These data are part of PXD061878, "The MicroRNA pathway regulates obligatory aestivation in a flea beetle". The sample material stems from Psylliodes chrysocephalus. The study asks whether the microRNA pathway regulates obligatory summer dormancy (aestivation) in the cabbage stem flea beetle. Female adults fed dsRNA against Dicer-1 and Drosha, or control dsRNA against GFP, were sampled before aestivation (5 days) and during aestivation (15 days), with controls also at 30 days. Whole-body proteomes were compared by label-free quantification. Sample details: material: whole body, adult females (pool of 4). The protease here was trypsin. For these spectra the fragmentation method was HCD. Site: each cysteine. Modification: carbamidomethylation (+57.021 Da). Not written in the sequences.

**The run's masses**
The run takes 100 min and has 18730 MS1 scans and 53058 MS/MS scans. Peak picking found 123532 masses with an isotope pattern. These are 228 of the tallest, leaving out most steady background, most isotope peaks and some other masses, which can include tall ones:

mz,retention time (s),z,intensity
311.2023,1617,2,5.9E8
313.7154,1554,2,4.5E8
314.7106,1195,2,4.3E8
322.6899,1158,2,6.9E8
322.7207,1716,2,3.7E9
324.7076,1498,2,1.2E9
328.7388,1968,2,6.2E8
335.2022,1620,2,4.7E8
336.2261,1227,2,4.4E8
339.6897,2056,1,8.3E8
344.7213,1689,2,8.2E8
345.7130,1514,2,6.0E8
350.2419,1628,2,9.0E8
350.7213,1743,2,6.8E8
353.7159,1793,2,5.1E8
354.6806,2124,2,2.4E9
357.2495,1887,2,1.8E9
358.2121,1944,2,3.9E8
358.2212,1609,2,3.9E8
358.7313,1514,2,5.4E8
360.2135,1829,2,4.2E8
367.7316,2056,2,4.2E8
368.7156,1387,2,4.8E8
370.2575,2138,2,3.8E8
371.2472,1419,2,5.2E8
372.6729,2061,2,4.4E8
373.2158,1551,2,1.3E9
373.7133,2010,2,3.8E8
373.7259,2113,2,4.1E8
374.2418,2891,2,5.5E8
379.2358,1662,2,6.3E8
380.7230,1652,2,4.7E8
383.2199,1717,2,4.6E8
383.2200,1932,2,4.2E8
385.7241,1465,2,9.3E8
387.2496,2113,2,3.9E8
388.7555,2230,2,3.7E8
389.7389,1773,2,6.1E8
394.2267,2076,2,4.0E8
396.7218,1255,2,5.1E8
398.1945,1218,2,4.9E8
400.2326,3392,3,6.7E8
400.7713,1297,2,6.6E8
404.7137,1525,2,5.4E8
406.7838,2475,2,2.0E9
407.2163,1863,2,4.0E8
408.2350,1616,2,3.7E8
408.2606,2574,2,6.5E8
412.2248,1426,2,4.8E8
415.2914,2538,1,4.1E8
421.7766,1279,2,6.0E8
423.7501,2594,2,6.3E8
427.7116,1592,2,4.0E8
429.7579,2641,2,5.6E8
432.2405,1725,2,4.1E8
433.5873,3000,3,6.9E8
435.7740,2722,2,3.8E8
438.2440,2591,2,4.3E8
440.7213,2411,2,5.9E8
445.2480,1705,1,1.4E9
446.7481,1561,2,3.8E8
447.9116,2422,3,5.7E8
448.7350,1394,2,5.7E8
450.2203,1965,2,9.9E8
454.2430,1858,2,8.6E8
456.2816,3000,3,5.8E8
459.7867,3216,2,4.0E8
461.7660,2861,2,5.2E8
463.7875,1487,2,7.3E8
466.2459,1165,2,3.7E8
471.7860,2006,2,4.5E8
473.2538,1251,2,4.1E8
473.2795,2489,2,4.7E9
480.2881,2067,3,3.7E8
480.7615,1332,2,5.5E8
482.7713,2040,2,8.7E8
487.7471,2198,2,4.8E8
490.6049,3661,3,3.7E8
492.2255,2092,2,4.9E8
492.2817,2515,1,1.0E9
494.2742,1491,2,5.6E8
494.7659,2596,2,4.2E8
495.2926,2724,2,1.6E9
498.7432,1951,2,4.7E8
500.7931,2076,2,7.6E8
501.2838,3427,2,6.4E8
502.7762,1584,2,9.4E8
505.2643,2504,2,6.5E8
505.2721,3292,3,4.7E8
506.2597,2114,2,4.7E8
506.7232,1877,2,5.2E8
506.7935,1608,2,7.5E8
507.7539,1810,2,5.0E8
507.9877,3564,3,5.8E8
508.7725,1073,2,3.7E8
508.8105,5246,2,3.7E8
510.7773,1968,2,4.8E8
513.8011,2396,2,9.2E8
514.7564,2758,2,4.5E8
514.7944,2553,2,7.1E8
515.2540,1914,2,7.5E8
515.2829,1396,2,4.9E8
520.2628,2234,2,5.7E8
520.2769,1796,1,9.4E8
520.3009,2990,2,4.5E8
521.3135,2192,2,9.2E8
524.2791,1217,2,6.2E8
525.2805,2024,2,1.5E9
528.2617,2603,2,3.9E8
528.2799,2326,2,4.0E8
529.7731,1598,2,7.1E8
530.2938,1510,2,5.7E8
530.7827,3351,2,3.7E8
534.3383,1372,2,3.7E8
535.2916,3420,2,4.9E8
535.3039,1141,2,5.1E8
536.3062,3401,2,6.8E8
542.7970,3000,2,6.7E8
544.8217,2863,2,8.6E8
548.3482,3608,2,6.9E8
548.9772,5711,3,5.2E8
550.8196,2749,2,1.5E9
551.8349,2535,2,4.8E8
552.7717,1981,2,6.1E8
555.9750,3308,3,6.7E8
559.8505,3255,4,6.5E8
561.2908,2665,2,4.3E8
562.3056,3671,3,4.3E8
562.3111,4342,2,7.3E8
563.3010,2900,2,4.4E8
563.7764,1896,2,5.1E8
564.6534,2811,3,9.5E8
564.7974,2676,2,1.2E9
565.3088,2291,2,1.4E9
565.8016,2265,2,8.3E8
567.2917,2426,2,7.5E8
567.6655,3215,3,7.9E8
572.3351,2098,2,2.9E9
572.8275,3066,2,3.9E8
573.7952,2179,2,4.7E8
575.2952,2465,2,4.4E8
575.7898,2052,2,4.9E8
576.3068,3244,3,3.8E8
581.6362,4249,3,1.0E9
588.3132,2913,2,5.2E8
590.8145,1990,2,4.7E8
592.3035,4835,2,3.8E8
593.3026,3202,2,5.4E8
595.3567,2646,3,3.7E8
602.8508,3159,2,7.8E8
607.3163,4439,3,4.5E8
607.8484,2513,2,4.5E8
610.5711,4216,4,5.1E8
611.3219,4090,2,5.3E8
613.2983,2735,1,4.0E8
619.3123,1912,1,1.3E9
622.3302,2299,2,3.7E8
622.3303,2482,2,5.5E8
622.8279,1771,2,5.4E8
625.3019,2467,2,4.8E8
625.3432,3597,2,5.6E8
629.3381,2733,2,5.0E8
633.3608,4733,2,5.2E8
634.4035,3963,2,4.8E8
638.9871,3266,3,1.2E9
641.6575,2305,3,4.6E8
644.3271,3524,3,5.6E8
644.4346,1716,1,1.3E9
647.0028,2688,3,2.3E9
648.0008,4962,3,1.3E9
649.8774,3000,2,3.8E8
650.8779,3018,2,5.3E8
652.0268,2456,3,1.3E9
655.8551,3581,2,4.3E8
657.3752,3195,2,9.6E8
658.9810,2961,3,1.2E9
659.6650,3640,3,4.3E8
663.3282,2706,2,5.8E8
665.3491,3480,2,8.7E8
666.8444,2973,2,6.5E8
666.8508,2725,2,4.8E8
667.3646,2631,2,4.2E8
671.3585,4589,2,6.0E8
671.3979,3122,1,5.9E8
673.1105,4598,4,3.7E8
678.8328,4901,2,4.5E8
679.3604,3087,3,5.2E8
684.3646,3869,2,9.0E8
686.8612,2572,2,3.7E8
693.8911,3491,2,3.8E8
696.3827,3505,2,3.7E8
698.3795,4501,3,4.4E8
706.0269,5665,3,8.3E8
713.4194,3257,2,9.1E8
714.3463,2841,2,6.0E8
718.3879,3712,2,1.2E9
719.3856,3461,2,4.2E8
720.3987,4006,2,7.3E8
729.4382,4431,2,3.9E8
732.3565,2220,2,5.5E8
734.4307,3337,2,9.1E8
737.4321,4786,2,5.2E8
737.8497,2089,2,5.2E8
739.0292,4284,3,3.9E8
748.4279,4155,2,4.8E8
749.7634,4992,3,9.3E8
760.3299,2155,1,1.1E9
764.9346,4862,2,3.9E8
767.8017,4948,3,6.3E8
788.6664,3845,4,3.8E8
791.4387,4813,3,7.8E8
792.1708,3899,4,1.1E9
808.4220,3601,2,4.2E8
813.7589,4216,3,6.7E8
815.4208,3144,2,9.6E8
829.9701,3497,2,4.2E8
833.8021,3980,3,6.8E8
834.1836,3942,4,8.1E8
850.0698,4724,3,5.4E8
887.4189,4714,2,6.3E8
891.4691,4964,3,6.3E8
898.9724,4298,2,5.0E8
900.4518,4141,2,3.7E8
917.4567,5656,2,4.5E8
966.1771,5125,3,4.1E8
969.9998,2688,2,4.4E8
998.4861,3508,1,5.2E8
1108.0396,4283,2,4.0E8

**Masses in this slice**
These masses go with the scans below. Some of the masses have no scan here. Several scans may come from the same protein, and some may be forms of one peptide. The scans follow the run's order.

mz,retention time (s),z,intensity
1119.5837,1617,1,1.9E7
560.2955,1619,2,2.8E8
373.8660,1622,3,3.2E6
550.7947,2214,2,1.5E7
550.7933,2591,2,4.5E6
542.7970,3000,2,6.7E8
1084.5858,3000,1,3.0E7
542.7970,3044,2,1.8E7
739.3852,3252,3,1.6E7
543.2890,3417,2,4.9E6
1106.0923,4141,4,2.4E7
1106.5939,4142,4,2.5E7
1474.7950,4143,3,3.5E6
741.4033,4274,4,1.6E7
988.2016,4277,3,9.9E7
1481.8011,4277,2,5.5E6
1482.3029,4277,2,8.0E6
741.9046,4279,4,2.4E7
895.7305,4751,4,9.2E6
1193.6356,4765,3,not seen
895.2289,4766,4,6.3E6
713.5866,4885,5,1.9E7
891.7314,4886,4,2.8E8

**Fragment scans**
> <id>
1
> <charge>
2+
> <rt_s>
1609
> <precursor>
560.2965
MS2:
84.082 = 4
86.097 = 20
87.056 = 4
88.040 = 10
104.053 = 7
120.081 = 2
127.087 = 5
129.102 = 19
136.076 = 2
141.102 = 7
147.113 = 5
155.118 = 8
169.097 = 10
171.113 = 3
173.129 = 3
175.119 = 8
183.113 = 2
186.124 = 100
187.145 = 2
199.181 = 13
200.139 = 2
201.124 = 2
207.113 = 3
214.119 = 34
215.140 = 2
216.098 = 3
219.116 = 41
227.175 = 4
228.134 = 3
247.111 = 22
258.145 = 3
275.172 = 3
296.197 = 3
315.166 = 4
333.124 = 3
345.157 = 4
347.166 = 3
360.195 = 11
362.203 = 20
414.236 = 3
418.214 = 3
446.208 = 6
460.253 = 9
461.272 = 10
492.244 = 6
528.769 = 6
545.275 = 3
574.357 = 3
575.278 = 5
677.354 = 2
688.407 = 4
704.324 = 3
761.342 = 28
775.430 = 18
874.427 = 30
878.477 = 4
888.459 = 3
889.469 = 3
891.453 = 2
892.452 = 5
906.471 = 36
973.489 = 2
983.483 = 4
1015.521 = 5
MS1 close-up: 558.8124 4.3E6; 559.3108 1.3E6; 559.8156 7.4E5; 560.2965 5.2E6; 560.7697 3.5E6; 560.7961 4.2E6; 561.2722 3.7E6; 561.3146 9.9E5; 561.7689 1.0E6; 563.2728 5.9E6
Leading candidate: NVMSNIVSQK
Confidence: near certain
Not ruled out: nothing close
Matched peaks: 186.124 a2, 906.471 y8, 214.119 b2, 86.097 imm L/I, 362.203 y3, 129.102 y1-H2O, 775.430 y7, 461.272 y4, 104.053 imm M, 446.208 internal MSNI, 147.113 y1, 315.166 internal SNI, 345.157 b3, 84.082 imm K-NH3, 87.056 a1, 333.124 internal MSN, 216.098 internal SQ, 574.357 y5, 258.145 y2-NH3, 275.172 y2, 889.469 y8-H2O 13C, 414.236 internal SNIV, 228.134 internal NI, 888.459 y8-H2O, 200.139 internal NI-CO
Likely also present: M[Oxidation]VLGEDIGDR [z=2] - 175.119 y1, 247.111 b2, 347.166 y3, 360.195 b3, 460.253 y4, 575.278 y5, 704.324 y6, 761.342 y7, 874.427 y8, 973.489 y9

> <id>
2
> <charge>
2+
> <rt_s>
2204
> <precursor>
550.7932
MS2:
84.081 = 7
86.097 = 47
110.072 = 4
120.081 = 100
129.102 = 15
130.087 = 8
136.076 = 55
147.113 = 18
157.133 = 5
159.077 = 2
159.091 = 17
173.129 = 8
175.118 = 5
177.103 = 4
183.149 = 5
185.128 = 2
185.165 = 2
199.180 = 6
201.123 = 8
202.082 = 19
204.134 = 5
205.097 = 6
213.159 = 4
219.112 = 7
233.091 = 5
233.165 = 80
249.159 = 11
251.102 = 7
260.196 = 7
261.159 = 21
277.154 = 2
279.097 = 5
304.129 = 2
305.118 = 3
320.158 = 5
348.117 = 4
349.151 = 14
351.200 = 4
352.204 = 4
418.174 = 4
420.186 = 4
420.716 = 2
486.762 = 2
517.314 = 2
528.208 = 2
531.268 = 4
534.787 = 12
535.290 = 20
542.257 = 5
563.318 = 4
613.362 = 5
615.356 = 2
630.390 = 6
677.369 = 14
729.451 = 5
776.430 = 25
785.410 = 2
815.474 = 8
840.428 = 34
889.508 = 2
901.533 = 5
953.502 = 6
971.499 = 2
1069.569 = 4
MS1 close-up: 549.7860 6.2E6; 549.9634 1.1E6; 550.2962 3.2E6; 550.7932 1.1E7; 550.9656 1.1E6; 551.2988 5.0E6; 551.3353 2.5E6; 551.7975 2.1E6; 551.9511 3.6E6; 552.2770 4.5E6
Leading candidate: FLYNM[Oxidation]GVLK
Confidence: near certain
Not ruled out: nothing close
Matched peaks: 120.081 imm F, 233.165 a2, 136.076 imm Y, 86.097 imm L/I, 840.428 y7, 776.430 y7-CH4SO, 261.159 b2, 147.113 y1, 129.102 y1-H2O, 677.369 y6, 249.159 internal LY-CO, 130.087 y1-NH3, 260.196 y2, 84.081 imm K-NH3, 953.502 y8, 613.362 y6-CH4SO, 418.174 internal NM[Oxidation]GV, 563.318 y5, 213.159 internal VL, 185.165 internal VL-CO, 277.154 internal LY, 889.508 y8-CH4SO, 304.129 internal M[Oxidation]GV, 420.716 y7²⁺

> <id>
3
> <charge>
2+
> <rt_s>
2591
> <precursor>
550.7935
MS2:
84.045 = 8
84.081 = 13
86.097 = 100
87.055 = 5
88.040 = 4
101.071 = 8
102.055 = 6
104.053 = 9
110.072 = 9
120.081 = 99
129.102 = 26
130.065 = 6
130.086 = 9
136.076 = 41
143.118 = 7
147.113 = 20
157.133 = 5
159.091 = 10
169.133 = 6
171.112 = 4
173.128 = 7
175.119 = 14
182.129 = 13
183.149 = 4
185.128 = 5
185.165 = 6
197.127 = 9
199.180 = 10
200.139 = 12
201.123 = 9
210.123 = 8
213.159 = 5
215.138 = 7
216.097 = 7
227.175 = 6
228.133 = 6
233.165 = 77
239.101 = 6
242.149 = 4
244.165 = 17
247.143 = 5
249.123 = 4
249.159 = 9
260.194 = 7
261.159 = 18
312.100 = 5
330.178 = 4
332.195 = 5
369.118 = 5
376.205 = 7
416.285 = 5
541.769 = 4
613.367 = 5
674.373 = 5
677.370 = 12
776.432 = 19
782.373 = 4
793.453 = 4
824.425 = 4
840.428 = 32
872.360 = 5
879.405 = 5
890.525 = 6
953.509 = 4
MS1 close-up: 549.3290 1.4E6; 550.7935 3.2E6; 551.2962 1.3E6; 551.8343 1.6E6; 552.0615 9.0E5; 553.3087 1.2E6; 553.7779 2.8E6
The same precursor as scan 2, but 6 min later. Shared peaks include that scan's b2, y1, y2, y6, y7 and y8.
Leading candidate: FLYNM[Oxidation]GVLK
Confidence: near certain
Not ruled out: nothing close
Matched peaks: 86.097 imm L/I, 120.081 imm F, 233.165 a2, 136.076 imm Y, 840.428 y7, 129.102 y1-H2O, 147.113 y1, 776.432 y7-CH4SO, 261.159 b2, 84.081 imm K-NH3, 677.370 y6, 104.053 imm M, 130.086 y1-NH3, 260.194 y2, 185.165 internal VL-CO, 416.285 y4, 213.159 internal VL, 87.055 imm N, 613.367 y6-CH4SO, 953.509 y8

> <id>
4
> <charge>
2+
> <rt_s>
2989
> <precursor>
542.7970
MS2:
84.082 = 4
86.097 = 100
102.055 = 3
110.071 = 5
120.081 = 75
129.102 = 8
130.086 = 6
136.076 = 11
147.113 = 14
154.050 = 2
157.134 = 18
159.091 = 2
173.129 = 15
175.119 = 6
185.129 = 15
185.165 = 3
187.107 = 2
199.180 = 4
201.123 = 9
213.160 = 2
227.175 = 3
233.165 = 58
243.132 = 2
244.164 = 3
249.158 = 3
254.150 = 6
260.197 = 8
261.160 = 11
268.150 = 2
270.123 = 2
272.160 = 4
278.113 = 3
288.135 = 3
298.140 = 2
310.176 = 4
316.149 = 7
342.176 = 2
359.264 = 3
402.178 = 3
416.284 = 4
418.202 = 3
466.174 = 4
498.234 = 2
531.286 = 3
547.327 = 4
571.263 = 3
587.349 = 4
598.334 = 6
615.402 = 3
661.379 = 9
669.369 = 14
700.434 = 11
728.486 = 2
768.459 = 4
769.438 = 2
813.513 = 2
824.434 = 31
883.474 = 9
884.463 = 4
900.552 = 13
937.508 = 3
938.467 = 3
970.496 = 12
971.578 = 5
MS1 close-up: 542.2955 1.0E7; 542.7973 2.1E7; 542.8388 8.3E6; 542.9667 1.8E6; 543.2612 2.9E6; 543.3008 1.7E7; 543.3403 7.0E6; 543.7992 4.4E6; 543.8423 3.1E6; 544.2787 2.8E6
Against scan 2, the neutral mass is about 15.99 Da lighter. The peaks in common include scan 2's b2, y1 and y2. Shifted by that mass: that scan's y5 to 547.327, y6 to 661.379, y7 to 824.434, y8 to 937.508.
Leading candidate: FLYNMGVLK
Confidence: near certain
Not ruled out: nothing close
Matched peaks: 86.097 imm L/I, 120.081 imm F, 233.165 a2, 824.434 y7, 147.113 y1, 136.076 imm Y, 261.160 b2, 661.379 y6, 129.102 y1-H2O, 260.197 y2, 130.086 y1-NH3, 84.082 imm K-NH3, 547.327 y5, 416.284 y4, 466.174 internal YNMG, 278.113 internal YN, 937.508 y8, 185.165 internal VL-CO, 288.135 internal MGV, 359.264 y3, 402.178 internal NMGV, 938.467 b8, 213.160 internal VL
Likely also present: IASILNNLVK [z=2] - 185.129 b2, 272.160 b3, 587.349 y5, 700.434 y6, 900.552 y8

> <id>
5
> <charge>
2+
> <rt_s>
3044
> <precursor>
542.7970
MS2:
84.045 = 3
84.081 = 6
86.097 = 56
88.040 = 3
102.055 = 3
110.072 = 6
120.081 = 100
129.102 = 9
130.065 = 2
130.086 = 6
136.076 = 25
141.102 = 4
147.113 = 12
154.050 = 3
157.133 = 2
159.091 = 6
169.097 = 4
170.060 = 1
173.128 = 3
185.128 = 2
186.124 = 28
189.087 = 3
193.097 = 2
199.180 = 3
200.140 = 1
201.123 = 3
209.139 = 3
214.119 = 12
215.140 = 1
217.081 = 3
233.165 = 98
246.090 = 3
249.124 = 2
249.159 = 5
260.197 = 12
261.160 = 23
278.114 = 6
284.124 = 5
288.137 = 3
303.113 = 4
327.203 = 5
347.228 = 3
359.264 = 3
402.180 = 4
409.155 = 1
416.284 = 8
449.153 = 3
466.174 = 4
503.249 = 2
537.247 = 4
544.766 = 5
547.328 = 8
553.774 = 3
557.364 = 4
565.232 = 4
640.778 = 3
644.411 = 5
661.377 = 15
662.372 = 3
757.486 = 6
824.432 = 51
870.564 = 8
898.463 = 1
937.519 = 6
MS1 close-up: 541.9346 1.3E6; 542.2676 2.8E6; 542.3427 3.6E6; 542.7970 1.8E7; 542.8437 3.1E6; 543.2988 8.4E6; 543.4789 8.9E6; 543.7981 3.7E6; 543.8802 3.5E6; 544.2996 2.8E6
Same precursor as scan 4. The peaks in common include scan 4's y1, y2, y3, y4, y5, y6, y7 and y8.
Leading candidate: FLYNMGVLK
Confidence: near certain
Not ruled out: nothing close
Matched peaks: 120.081 imm F, 233.165 a2, 86.097 imm L/I, 824.432 y7, 136.076 imm Y, 261.160 b2, 661.377 y6, 147.113 y1, 260.197 y2, 129.102 y1-H2O, 547.328 y5, 416.284 y4, 937.519 y8, 130.086 y1-NH3, 278.114 internal YN, 84.081 imm K-NH3, 402.180 internal NMGV, 466.174 internal YNMG, 303.113 internal NMG, 288.137 internal MGV, 246.090 internal NM, 359.264 y3, 409.155 internal YNM

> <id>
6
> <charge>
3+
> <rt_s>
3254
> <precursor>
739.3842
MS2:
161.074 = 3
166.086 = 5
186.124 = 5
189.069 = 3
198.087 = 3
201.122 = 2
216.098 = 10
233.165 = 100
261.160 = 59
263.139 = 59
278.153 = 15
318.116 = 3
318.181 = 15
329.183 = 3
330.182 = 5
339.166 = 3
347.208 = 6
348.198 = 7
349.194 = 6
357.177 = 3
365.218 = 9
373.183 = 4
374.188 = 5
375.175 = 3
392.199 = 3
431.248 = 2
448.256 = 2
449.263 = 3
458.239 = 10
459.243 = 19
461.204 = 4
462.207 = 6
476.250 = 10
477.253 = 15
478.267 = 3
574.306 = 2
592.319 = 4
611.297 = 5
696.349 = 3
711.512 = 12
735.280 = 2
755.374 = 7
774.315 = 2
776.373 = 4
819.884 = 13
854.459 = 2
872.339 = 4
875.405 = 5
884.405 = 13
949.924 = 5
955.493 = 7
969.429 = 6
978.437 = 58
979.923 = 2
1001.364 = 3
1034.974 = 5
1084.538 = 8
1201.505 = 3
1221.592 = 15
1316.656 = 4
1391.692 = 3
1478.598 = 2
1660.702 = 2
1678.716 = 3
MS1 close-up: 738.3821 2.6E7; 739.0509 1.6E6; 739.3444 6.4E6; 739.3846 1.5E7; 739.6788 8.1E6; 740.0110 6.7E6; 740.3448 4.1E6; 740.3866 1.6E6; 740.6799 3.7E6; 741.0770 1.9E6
Leading candidate: not identified

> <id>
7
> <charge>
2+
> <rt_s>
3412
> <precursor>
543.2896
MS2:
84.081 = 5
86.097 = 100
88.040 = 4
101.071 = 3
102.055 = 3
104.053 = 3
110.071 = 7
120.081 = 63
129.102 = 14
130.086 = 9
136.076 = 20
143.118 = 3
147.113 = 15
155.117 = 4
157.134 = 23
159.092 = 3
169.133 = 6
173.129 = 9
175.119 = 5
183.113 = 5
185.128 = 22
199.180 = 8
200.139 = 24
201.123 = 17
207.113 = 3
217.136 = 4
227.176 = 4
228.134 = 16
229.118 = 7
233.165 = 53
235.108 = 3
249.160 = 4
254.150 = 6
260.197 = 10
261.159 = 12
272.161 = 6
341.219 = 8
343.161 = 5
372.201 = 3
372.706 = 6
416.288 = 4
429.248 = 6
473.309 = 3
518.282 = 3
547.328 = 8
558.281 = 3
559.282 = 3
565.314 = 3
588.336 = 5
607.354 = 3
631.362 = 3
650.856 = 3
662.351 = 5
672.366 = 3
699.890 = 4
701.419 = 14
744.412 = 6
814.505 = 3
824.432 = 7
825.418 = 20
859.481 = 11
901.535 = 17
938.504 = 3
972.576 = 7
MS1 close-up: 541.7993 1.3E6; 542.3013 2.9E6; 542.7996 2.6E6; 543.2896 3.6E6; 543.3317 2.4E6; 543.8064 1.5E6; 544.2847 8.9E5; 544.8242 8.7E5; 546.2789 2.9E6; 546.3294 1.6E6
Against scan 4, this peptide measures about 0.99 Da heavier. Recurring here: scan 4's b2, y1, y2, y4 and y5. Moved by the same mass: scan 4's y6 to 662.351, y7 to 825.418, y8 to 938.504.
Leading candidate: FLYN[Deamidated]MGVLK
Confidence: near certain
Not ruled out: nothing close
Matched peaks: 86.097 imm L/I, 120.081 imm F, 233.165 a2, 825.418 y7, 136.076 imm Y, 147.113 y1, 129.102 y1-H2O, 261.159 b2, 260.197 y2, 130.086 y1-NH3, 547.328 y5, 662.351 y6, 84.081 imm K-NH3, 416.288 y4, 938.504 y8, 104.053 imm M

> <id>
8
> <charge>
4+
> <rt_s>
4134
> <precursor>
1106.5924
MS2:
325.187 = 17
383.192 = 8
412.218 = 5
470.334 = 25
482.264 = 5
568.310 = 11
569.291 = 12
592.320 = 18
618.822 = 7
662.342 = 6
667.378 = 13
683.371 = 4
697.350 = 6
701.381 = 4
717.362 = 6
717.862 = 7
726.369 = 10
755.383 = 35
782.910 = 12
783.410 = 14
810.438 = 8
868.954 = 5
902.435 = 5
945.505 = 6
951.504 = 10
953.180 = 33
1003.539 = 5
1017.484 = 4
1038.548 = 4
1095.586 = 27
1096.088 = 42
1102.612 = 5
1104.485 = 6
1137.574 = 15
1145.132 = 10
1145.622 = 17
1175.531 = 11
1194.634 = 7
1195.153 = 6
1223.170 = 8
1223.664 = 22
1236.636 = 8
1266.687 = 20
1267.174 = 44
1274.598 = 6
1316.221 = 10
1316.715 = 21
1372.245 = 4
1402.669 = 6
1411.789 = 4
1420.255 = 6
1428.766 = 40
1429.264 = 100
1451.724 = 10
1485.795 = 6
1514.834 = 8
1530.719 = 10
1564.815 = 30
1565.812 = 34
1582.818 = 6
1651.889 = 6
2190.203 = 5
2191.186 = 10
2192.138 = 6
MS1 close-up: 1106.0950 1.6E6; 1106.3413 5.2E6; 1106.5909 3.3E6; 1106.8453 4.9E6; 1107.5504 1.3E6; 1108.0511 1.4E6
Leading candidate: LHQNVYPVGEVSQLPQVSGVVPVEN[Deamidated]VHGLNQYQNNLPILK isolated at M+2
Confidence: likely
Not ruled out: LHQNVYPVGEVSQLPQVSGVVPVENVHGLNQYQNNLPILK isolated at M+3 (long shot)
Matched peaks, assuming the first: 1429.264 y26²⁺, 1267.174 y23²⁺, 1096.088 y19²⁺, 755.383 b6, 1565.812 b14 13C, 953.180 y26³⁺, 1564.815 b14, 1095.586 y30³⁺, 470.334 y4, 1223.664 y22²⁺, 1316.715 y24²⁺, 592.320 b5, 325.187 internal PQV, 1145.622 y20²⁺, 1137.574 b10, 783.410 b14²⁺ 13C, 569.291 b10²⁺, 782.910 b14²⁺, 568.310 internal PQVSGV, 951.504 b8, 726.369 b13²⁺, 1451.724 b13, 1236.636 b11, 1514.834 y13, 383.192 internal PVGE, 618.822 b11²⁺, 717.862 b13-NH3²⁺, 662.342 b12²⁺, 1485.795 y27²⁺, 1420.255 y26-H2O²⁺, 1195.153 y21²⁺, 1651.889 y14, 717.362 b13-H2O²⁺, 482.264 internal PVGEV, 412.218 internal PQVS, 1038.548 y18-H2O²⁺

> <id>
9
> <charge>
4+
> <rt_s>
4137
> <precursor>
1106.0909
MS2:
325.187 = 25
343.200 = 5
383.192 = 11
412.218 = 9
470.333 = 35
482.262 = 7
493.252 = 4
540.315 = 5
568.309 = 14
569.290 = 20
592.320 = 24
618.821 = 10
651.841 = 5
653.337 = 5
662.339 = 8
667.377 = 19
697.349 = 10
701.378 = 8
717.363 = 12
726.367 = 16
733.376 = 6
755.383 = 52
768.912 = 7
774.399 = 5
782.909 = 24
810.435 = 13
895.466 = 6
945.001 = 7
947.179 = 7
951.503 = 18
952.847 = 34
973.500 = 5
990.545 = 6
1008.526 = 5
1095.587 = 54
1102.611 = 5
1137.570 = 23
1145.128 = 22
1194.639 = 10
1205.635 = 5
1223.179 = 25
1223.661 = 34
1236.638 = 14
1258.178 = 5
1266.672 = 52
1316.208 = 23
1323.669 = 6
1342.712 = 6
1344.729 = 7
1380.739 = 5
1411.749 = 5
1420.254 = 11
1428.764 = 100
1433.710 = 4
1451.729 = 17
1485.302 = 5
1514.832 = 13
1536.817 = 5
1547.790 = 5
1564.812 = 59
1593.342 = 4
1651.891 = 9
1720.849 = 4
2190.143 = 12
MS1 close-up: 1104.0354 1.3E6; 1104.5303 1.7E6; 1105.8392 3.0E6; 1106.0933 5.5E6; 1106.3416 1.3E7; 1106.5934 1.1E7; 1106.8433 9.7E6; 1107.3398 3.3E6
Leading candidate: LHQNVYPVGEVSQLPQVSGVVPVENVHGLNQYQNNLPILK isolated at M+1
Confidence: near certain
Not ruled out: nothing close
Matched peaks: 1428.764 y26²⁺, 1564.812 b14, 1095.587 y19²⁺, 755.383 b6, 1266.672 y23²⁺, 470.333 y4, 952.847 y26³⁺, 325.187 internal PQV, 782.909 b14²⁺, 592.320 b5, 1316.208 y24²⁺, 1137.570 b10, 1145.128 y20²⁺, 569.290 b10²⁺, 951.503 b8, 1451.729 b13, 726.367 b13²⁺, 568.309 internal PQVSGV, 1236.638 b11, 1514.832 y13, 717.363 b13-H2O²⁺, 383.192 internal PVGE, 1420.254 y26-NH3²⁺, 618.821 b11²⁺, 1651.891 y14, 412.218 internal PQVS, 662.339 b12²⁺, 945.001 b17²⁺, 1344.729 y11, 482.262 internal PVGEV, 1323.669 b12, 990.545 y27³⁺, 895.466 b16²⁺, 1008.526 b9, 1536.817 a14, 653.337 b12-H2O²⁺, 1547.790 b14-NH3, 774.399 b14-NH3²⁺, 343.200 internal VSGV, 1485.302 y27²⁺, 1205.635 b23-NH3²⁺, 1258.178 y23-NH3²⁺, 1433.710 b13-H2O, 493.252 b4

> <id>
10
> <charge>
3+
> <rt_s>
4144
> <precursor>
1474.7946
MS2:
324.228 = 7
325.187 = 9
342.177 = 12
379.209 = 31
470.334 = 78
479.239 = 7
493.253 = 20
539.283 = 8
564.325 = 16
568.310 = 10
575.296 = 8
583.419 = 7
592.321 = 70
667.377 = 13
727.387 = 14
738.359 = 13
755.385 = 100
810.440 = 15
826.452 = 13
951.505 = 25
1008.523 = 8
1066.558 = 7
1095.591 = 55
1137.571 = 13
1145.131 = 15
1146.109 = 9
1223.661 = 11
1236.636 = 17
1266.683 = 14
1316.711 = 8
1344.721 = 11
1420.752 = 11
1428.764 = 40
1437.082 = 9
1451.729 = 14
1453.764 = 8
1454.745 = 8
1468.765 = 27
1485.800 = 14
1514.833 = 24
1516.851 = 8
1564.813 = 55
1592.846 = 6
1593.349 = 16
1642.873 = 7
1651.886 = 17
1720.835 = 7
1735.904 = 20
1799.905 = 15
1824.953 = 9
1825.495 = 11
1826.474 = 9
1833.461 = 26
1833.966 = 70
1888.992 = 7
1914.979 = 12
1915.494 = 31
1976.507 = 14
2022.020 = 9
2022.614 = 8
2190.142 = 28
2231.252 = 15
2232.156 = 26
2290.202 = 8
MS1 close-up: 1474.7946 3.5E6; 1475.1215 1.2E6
Leading candidate: LHQNVYPVGEVSQLPQVSGVVPVENVHGLNQYQNNLPILK isolated at M+2
Confidence: likely
Not ruled out: LHQNVYPVGEVSQLPQ[Deamidated]VSGVVPVENVHGLNQYQNNLPILK isolated at M+1 (long shot)
Matched peaks, assuming the first: 755.385 b6, 470.334 y4, 592.321 b5, 1095.591 y19²⁺, 1564.813 b14, 1428.764 y26²⁺, 379.209 b3, 951.505 b8, 1514.833 y13, 493.253 b4, 1236.636 b11, 1651.886 y14, 564.325 a5, 1593.349 y29²⁺ 13C, 1145.131 y20²⁺, 727.387 a6, 1266.683 y23²⁺, 1451.729 b13, 1137.571 b10, 826.452 y14²⁺, 738.359 b6-NH3, 342.177 internal QNV, 1344.721 y11, 568.310 internal PQVSGV, 325.187 internal PQV, 575.296 b5-NH3, 1008.523 b9, 1453.764 b27²⁺, 539.283 internal PVENV, 1888.992 b17, 583.419 y5, 1066.558 b20²⁺, 479.239 internal HQNV, 324.228 internal LPI, 1592.846 y29²⁺

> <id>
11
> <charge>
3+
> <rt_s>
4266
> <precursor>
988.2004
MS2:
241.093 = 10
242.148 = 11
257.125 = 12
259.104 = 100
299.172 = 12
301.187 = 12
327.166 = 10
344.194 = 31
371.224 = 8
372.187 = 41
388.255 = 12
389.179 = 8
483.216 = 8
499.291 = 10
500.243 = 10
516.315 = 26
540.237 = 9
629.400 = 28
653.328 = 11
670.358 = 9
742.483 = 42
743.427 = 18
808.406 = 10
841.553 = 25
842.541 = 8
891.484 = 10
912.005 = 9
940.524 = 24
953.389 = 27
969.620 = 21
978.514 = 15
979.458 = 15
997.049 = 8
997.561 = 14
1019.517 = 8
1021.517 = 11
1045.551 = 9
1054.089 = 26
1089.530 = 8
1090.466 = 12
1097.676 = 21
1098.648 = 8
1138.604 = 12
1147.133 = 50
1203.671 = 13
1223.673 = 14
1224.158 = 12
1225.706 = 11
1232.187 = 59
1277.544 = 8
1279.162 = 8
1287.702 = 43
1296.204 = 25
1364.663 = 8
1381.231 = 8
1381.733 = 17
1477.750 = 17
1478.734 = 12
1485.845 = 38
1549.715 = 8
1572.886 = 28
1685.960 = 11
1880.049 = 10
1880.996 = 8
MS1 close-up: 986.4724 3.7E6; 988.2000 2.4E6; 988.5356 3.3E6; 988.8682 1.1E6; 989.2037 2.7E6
Leading candidate: NSGIQGLWNIGHLSPYQQQVLLQQIK
Confidence: near certain
Not ruled out: nothing close
Matched peaks: 259.104 b3, 1232.187 y21²⁺, 1147.133 y19²⁺, 1287.702 y22-NH3²⁺, 742.483 y6, 372.187 b4, 1485.845 y12, 344.194 a4, 629.400 y5, 1572.886 y13, 516.315 y4, 1054.089 y18²⁺, 1296.204 y22²⁺, 841.553 y7, 940.524 y16²⁺, 1097.676 y9, 969.620 y8, 743.427 y12²⁺, 1477.750 b14, 1223.673 y21-NH3²⁺, 1203.671 y20²⁺, 299.172 internal GIQ, 1138.604 y19-NH3²⁺, 257.125 internal QQ, 1224.158 b22²⁺, 388.255 y3, 1225.706 y10, 1685.960 y14, 653.328 b7-NH3, 1880.049 y16, 241.093 b3-H2O, 499.291 y4-NH3, 500.243 b5, 540.237 b6-NH3, 670.358 b7, 912.005 y15²⁺, 1279.162 b23-H2O²⁺, 997.049 y17²⁺, 483.216 b5-NH3, 371.224 y3-NH3

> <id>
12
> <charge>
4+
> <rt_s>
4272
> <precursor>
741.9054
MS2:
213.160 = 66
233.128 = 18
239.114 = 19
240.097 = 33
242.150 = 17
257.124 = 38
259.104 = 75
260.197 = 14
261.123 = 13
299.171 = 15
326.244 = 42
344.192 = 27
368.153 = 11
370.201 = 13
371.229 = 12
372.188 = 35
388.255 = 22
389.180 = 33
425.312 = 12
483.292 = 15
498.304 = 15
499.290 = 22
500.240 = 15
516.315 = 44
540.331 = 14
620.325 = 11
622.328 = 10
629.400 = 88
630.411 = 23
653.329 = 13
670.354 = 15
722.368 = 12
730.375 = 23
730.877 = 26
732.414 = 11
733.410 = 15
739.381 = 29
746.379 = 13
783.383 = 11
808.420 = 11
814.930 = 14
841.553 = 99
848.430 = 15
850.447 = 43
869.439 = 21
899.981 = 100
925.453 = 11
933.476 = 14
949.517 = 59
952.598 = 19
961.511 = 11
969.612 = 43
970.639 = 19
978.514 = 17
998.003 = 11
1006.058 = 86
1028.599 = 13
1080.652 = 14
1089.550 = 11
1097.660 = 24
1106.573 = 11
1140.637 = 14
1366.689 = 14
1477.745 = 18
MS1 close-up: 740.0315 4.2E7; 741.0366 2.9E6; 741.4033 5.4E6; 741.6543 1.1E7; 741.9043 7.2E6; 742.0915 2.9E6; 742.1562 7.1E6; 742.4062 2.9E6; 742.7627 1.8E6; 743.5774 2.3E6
Leading candidate: NSGIQGLWNIGHLSPYQQQVLLQQIK isolated at M+2
Confidence: near certain
Not ruled out: nothing close
Matched peaks: 841.553 y7, 629.400 y5, 259.104 b3, 213.160 internal VL, 516.315 y4, 969.612 y8, 326.244 internal VLL, 257.124 internal QQ, 372.188 b4, 389.180 internal PYQ, 739.381 b14²⁺, 344.192 a4, 730.877 b14-NH3²⁺, 1097.660 y9, 730.375 b14-H2O²⁺, 499.290 y4-NH3, 388.255 y3, 869.439 b16²⁺, 952.598 y8-NH3, 233.128 internal PY-CO, 1477.745 b14, 242.150 internal IQ, 483.292 internal LLQQ, 299.171 internal GIQ, 670.354 b7, 498.304 y4-H2O, 500.240 b5, 260.197 y2, 933.476 b17²⁺, 1080.652 y9-NH3, 653.329 b7-NH3, 261.123 internal PY, 371.229 y3-NH3

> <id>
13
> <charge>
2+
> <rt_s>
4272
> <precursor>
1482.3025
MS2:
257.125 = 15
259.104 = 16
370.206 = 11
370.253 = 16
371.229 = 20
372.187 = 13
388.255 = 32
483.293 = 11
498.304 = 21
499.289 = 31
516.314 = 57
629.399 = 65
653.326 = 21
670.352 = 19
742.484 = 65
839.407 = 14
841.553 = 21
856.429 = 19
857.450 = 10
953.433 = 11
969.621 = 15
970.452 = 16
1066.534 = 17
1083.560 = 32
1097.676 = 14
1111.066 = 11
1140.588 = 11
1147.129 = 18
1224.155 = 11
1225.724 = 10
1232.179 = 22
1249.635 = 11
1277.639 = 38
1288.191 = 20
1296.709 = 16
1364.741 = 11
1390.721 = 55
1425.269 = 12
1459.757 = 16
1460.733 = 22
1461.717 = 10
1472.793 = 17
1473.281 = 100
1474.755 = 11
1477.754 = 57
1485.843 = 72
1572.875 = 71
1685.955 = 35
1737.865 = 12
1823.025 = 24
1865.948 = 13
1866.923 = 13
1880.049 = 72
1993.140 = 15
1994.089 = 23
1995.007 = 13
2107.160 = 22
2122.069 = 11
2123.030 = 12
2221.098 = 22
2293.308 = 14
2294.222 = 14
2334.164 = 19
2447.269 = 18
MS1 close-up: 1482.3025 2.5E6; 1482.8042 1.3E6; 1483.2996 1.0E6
Leading candidate: NSGIQGLWNIGHLSPYQQQVLLQQIK isolated at M+1
Confidence: near certain
Not ruled out: nothing close
Matched peaks: 1473.281 p-NH3²⁺, 1880.049 y16, 1485.843 y12, 1572.875 y13, 629.399 y5, 742.484 y6, 516.314 y4, 1477.754 b14, 1390.721 b13, 1277.639 b12, 1685.955 y14, 388.255 y3, 1083.560 b10, 499.289 y4-NH3, 1823.025 y15, 1232.179 y21²⁺, 1460.733 b14-NH3, 2107.160 y18, 2221.098 b20, 498.304 y4-H2O, 653.326 b7-NH3, 841.553 y7, 1288.191 b23²⁺, 371.229 y3-NH3, 670.352 b7, 2334.164 b21, 856.429 b8, 1147.129 y19²⁺, 2447.269 b22, 1066.534 b10-NH3, 1472.793 p-H2O²⁺, 1459.757 b14-H2O, 259.104 b3, 1993.140 y17, 257.125 internal QQ, 969.621 y8, 1097.676 y9, 839.407 b8-NH3, 372.187 b4, 1865.948 b17, 1737.865 b16, 370.206 internal LQQ, 1111.066 b20²⁺, 2122.069 b19, 953.433 b9-NH3, 483.293 internal LLQQ, 1224.155 b22²⁺, 1140.588 b11, 1225.724 y10

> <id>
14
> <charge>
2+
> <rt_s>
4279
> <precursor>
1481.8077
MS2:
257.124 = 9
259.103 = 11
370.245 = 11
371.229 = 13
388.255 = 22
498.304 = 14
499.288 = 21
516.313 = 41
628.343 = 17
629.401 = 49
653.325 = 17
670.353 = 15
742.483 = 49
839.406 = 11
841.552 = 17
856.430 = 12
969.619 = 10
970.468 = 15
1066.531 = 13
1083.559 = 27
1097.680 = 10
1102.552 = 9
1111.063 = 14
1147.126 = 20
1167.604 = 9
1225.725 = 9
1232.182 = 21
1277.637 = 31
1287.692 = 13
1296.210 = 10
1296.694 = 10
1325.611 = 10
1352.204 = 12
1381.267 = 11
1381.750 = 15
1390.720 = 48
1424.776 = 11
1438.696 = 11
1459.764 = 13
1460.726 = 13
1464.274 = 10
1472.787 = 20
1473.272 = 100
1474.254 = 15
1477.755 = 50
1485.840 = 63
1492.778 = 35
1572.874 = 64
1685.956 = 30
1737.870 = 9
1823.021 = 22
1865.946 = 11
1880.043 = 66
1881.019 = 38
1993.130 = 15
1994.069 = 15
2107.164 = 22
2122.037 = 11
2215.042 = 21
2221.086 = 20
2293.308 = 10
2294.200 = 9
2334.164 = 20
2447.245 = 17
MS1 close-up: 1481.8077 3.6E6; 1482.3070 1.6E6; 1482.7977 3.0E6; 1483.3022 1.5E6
The same neutral mass as scan 11, at another charge and at about the same time. Recurring here: scan 11's y10, y12, y13, y14, y16, y19²⁺, y21²⁺ and y22²⁺.
Leading candidate: NSGIQGLWNIGHLSPYQQQVLLQQIK
Confidence: very likely
Not ruled out: nothing close
Matched peaks: 1473.272 p-NH3²⁺, 1880.043 y16, 1572.874 y13, 1485.840 y12, 1477.755 b14, 629.401 y5, 742.483 y6, 1390.720 b13, 516.313 y4, 1277.637 b12, 1685.956 y14, 1083.559 b10, 1823.021 y15, 2107.164 y18, 388.255 y3, 1232.182 y21²⁺, 499.288 y4-NH3, 1147.126 y19²⁺, 1472.787 p-H2O²⁺, 841.552 y7, 653.325 b7-NH3, 1993.130 y17, 670.353 b7, 970.468 b9, 1111.063 b20²⁺, 498.304 y4-H2O, 1460.726 b14-NH3, 1287.692 y22-NH3²⁺, 1066.531 b10-NH3, 371.229 y3-NH3, 1352.204 b24²⁺, 856.430 b8, 259.103 b3, 839.406 b8-NH3, 1381.267 y24²⁺, 1424.776 y25²⁺, 370.245 y3-H2O, 1865.946 b17, 2122.037 b19, 969.619 y8, 1296.210 y22²⁺, 1167.604 b21²⁺, 257.124 internal QQ, 1225.725 y10, 1737.870 b16, 1102.552 b20-NH3²⁺

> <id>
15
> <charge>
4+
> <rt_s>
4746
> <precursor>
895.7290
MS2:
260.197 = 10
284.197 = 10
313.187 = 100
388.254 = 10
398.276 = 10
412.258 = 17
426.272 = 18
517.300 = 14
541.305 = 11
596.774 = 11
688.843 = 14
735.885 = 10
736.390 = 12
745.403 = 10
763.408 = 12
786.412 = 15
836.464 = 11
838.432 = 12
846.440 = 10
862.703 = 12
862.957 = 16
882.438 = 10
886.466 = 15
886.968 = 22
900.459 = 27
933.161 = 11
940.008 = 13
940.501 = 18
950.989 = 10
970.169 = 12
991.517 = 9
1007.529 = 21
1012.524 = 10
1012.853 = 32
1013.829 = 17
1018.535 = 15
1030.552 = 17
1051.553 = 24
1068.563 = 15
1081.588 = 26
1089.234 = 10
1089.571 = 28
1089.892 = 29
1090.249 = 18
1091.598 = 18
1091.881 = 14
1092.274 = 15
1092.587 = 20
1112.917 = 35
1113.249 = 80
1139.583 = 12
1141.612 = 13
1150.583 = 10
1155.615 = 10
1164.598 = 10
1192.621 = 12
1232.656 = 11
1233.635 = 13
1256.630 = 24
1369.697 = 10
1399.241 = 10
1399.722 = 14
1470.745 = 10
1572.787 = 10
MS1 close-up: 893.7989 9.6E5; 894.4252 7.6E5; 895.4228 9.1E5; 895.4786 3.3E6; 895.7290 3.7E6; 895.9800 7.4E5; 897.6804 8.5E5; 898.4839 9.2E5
Leading candidate: IQALVQQGYLHEAILESLTTLDQLHM[Oxidation]VEQIK isolated at M+2
Confidence: very likely
Not ruled out: nothing close
Matched peaks: 313.187 b3, 1113.249 y29³⁺ 13C, 1112.917 y29³⁺, 1089.571 y28³⁺ 13C, 900.459 y7, 1256.630 y10, 1051.553 y27³⁺, 886.968 y15²⁺ 13C, 1007.529 y17²⁺, 426.272 b4, 412.258 internal QALV, 786.412 y13²⁺, 886.466 y15²⁺, 1018.535 y26³⁺, 1399.722 b25-NH3²⁺, 517.300 y4, 1141.612 y9, 736.390 y12²⁺ 13C, 763.408 y6, 836.464 y7-CH4SO, 933.161 y24³⁺, 1232.656 y21²⁺, 1399.241 y24²⁺, 388.254 y3, 1155.615 y30³⁺, 1089.234 y28³⁺, 284.197 internal ALV, 1470.745 y12, 950.989 y16²⁺, 260.197 y2, 398.276 a4, 745.403 y6-H2O, 1369.697 y11, 735.885 y12²⁺, 882.438 y7-H2O

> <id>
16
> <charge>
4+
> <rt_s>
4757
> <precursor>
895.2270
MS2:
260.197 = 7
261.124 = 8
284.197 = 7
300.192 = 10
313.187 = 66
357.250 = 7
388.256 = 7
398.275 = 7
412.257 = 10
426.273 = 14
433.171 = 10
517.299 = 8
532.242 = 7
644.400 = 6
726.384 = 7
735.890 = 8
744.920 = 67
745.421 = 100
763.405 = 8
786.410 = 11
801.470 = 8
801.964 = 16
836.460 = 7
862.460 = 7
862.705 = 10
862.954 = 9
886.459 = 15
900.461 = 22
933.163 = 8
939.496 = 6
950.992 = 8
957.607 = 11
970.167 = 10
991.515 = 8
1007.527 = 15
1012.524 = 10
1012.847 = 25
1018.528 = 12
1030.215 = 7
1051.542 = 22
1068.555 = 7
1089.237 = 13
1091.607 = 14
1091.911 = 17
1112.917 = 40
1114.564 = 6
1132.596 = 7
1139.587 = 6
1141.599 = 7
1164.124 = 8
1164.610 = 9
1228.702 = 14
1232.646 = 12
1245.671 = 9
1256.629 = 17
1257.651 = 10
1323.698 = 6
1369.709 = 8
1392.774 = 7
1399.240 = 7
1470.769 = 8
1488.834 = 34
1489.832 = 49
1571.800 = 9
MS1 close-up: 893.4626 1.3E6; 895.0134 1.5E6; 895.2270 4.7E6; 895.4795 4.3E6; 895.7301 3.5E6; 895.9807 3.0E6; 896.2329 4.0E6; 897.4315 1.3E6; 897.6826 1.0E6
Leading candidate: IQALVQQGYLHEAILESLTTLDQLHM[Oxidation]VEQIK
Confidence: near certain
Not ruled out: nothing close
Matched peaks: 313.187 b3, 1112.917 y29³⁺, 1051.542 y27³⁺, 900.461 y7, 1256.629 y10, 886.459 y15²⁺, 1007.527 y17²⁺, 426.273 b4, 1089.237 y28³⁺, 1232.646 y21²⁺, 1018.528 y26³⁺, 786.410 y13²⁺, 412.257 internal QALV, 1571.800 y13, 763.405 y6, 735.890 y12²⁺, 517.299 y4, 1369.709 y11, 933.163 y24³⁺, 950.992 y16²⁺, 1470.769 y12, 1164.124 y20²⁺, 1141.599 y9, 726.384 b13²⁺, 836.460 y7-CH4SO, 260.197 y2, 388.256 y3, 398.275 a4, 284.197 internal ALV, 1399.240 y24²⁺

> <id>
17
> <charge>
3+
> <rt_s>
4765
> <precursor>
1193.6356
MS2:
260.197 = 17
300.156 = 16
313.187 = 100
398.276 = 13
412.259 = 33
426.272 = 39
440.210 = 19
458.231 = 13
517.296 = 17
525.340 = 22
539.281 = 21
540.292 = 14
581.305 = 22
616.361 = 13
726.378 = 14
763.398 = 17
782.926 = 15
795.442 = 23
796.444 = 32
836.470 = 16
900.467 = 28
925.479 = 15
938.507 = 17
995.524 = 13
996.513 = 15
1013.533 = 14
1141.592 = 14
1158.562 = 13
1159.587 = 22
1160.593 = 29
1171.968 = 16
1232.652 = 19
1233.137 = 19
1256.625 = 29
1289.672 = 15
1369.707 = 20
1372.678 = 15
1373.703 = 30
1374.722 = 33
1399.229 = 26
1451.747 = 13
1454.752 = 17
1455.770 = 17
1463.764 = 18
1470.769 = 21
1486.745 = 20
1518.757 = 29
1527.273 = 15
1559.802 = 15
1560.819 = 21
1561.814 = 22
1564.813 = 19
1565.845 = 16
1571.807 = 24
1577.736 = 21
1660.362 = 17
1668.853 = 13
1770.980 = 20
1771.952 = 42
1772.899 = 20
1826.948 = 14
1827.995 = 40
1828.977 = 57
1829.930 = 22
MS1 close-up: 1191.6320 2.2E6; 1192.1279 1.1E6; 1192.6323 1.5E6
Leading candidate: IQALVQQGYLHEAILESLTTLDQLHM[Oxidation]VEQIK isolated at M+1
Confidence: near certain
Not ruled out: nothing close
Matched peaks: 313.187 b3, 1771.952 y15, 426.272 b4, 1256.625 y10, 1518.757 y26-NH3²⁺, 900.467 y7, 1399.229 y24²⁺, 1571.807 y13, 525.340 b5, 1470.769 y12, 1369.707 y11, 1232.652 y21²⁺, 1454.752 y25-NH3²⁺, 938.507 b17-H2O²⁺, 1660.362 y29-NH3²⁺, 260.197 y2, 517.296 y4, 763.398 y6, 1171.968 p-CH4SO³⁺, 782.926 b14²⁺, 996.513 y8-NH3, 1527.273 y26²⁺, 1013.533 y8, 1141.592 y9, 726.378 b13²⁺, 1668.853 y29²⁺, 398.276 a4, 616.361 y5, 995.524 y8-H2O, 1451.747 b13

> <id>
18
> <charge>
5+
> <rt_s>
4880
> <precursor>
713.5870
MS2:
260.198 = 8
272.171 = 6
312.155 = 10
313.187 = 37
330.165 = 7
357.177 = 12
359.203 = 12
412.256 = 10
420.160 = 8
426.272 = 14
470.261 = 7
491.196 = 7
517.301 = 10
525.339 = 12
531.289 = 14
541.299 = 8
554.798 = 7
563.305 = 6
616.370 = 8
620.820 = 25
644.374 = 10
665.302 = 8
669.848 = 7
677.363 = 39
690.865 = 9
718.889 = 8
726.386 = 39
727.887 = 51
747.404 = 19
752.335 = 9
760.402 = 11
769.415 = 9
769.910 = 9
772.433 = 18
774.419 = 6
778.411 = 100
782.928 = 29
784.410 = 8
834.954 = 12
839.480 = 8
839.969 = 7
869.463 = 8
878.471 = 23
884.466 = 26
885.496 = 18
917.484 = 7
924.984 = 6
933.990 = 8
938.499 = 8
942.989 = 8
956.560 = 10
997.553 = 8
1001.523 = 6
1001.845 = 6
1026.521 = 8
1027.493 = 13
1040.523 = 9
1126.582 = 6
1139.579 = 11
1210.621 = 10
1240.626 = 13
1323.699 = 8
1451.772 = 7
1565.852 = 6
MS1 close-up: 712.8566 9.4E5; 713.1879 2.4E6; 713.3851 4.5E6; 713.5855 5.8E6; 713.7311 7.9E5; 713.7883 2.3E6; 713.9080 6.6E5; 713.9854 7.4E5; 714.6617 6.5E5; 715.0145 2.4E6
Leading candidate: IQALVQQGYLHEAILESLTTLDQLHMVEQIK isolated at M+2
Confidence: near certain
Not ruled out: nothing close
Matched peaks: 778.411 y13²⁺, 727.887 y12²⁺, 677.363 y11²⁺, 726.386 b13²⁺, 313.187 b3, 782.928 b14²⁺, 884.466 y7, 620.820 y10²⁺, 878.471 y15²⁺, 747.404 y6, 426.272 b4, 1240.626 y10, 834.954 y14²⁺, 357.177 internal LDQ, 525.339 b5, 312.155 internal LES-H2O, 412.256 internal QALV, 517.301 y4, 690.865 b12²⁺, 769.415 y13-H2O²⁺, 938.499 b17-H2O²⁺, 616.370 y5, 997.553 y8, 933.990 y16-H2O²⁺, 869.463 y15-H2O²⁺, 839.480 b15²⁺, 718.889 y12-H2O²⁺, 260.198 y2, 942.989 y16²⁺, 1451.772 b13, 330.165 internal LES, 554.798 y9-NH3²⁺, 470.261 internal LDQL, 563.305 y9²⁺, 774.419 b14-NH3²⁺

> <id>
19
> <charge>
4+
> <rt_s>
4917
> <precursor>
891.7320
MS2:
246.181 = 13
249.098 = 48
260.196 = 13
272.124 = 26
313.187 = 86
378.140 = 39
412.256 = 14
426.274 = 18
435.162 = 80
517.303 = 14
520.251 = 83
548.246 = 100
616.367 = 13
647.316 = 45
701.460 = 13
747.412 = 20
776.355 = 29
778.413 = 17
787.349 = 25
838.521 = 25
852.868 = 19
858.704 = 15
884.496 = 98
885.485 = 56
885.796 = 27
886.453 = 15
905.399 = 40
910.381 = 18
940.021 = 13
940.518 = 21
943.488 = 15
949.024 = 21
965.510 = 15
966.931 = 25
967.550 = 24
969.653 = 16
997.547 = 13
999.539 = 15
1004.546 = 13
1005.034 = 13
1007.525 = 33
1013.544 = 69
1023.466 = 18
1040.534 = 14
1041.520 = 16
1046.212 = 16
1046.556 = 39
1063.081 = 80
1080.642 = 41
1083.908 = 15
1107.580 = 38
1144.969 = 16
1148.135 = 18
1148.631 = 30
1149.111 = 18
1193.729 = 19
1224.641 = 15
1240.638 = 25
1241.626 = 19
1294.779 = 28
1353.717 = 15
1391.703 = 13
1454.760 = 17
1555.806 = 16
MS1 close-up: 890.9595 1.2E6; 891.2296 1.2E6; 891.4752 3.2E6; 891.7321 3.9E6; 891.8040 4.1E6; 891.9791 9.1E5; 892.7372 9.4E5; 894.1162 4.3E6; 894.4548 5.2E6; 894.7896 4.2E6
Leading candidate: IQALVQQGYLHEAILESLTTLDQLHMVEQIK isolated at M+2
Confidence: very likely
Not ruled out: nothing close
Matched peaks: 313.187 b3, 1046.556 y27³⁺ 13C, 1107.580 y29³⁺, 1240.638 y10, 747.412 y6, 426.274 b4, 1454.760 y12, 778.413 y13²⁺, 1555.806 y13, 1046.212 y27³⁺, 1083.908 y28³⁺, 1224.641 y21²⁺, 1353.717 y11, 999.539 y17²⁺, 517.303 y4, 260.196 y2, 997.547 y8, 616.367 y5

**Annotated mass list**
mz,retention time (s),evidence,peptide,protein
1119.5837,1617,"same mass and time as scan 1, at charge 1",NVMSNIVSQK,Uncharacterized protein (A0A9P0CEA1)
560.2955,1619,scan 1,NVMSNIVSQK,Uncharacterized protein (A0A9P0CEA1)
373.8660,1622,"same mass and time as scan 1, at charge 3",NVMSNIVSQK,Uncharacterized protein (A0A9P0CEA1)
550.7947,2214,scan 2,FLYNM[Oxidation]GVLK,Uncharacterized protein (A0A9P0CEA1)
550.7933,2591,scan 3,FLYNM[Oxidation]GVLK,Uncharacterized protein (A0A9P0CEA1)
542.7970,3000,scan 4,FLYNMGVLK,Uncharacterized protein (A0A9P0CEA1)
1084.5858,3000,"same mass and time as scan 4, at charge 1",FLYNMGVLK,Uncharacterized protein (A0A9P0CEA1)
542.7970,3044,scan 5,FLYNMGVLK,Uncharacterized protein (A0A9P0CEA1)
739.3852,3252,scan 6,not assigned,-
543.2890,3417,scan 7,FLYN[Deamidated]MGVLK,Uncharacterized protein (A0A9P0CEA1)
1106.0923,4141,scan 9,LHQNVYPVGEVSQLPQVSGVVPVENVHGLNQYQNNLPILK isolated at M+1,Uncharacterized protein (A0A9P0CEA1)
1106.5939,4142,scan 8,LHQNVYPVGEVSQLPQVSGVVPVEN[Deamidated]VHGLNQYQNNLPILK isolated at M+2 (uncertain),Uncharacterized protein (A0A9P0CEA1)
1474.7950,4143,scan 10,LHQNVYPVGEVSQLPQVSGVVPVENVHGLNQYQNNLPILK isolated at M+2 (uncertain),Uncharacterized protein (A0A9P0CEA1)
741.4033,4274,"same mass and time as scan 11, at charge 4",NSGIQGLWNIGHLSPYQQQVLLQQIK,Uncharacterized protein (A0A9P0CEA1)
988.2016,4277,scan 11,NSGIQGLWNIGHLSPYQQQVLLQQIK,Uncharacterized protein (A0A9P0CEA1)
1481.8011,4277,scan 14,NSGIQGLWNIGHLSPYQQQVLLQQIK,Uncharacterized protein (A0A9P0CEA1)
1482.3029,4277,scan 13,NSGIQGLWNIGHLSPYQQQVLLQQIK isolated at M+1,Uncharacterized protein (A0A9P0CEA1)
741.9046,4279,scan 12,NSGIQGLWNIGHLSPYQQQVLLQQIK isolated at M+2,Uncharacterized protein (A0A9P0CEA1)
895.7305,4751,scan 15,IQALVQQGYLHEAILESLTTLDQLHM[Oxidation]VEQIK isolated at M+2,Uncharacterized protein (A0A9P0CEA1)
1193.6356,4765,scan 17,IQALVQQGYLHEAILESLTTLDQLHM[Oxidation]VEQIK isolated at M+1,Uncharacterized protein (A0A9P0CEA1)
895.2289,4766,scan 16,IQALVQQGYLHEAILESLTTLDQLHM[Oxidation]VEQIK,Uncharacterized protein (A0A9P0CEA1)
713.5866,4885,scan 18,IQALVQQGYLHEAILESLTTLDQLHMVEQIK isolated at M+2,Uncharacterized protein (A0A9P0CEA1)
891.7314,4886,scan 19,IQALVQQGYLHEAILESLTTLDQLHMVEQIK isolated at M+2,Uncharacterized protein (A0A9P0CEA1)

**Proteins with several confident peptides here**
- Scans 1, 2, 3, 4, 5, 7, 8, 9, 10, 11, 12, 13, 14, 15, 16, 17, 18 and 19: 5 peptides of Uncharacterized protein (PSYICH_LOCUS1579, A0A9P0CEA1). These scans cover residues 125-155, 161-236 and 287-295 of its 431 residues.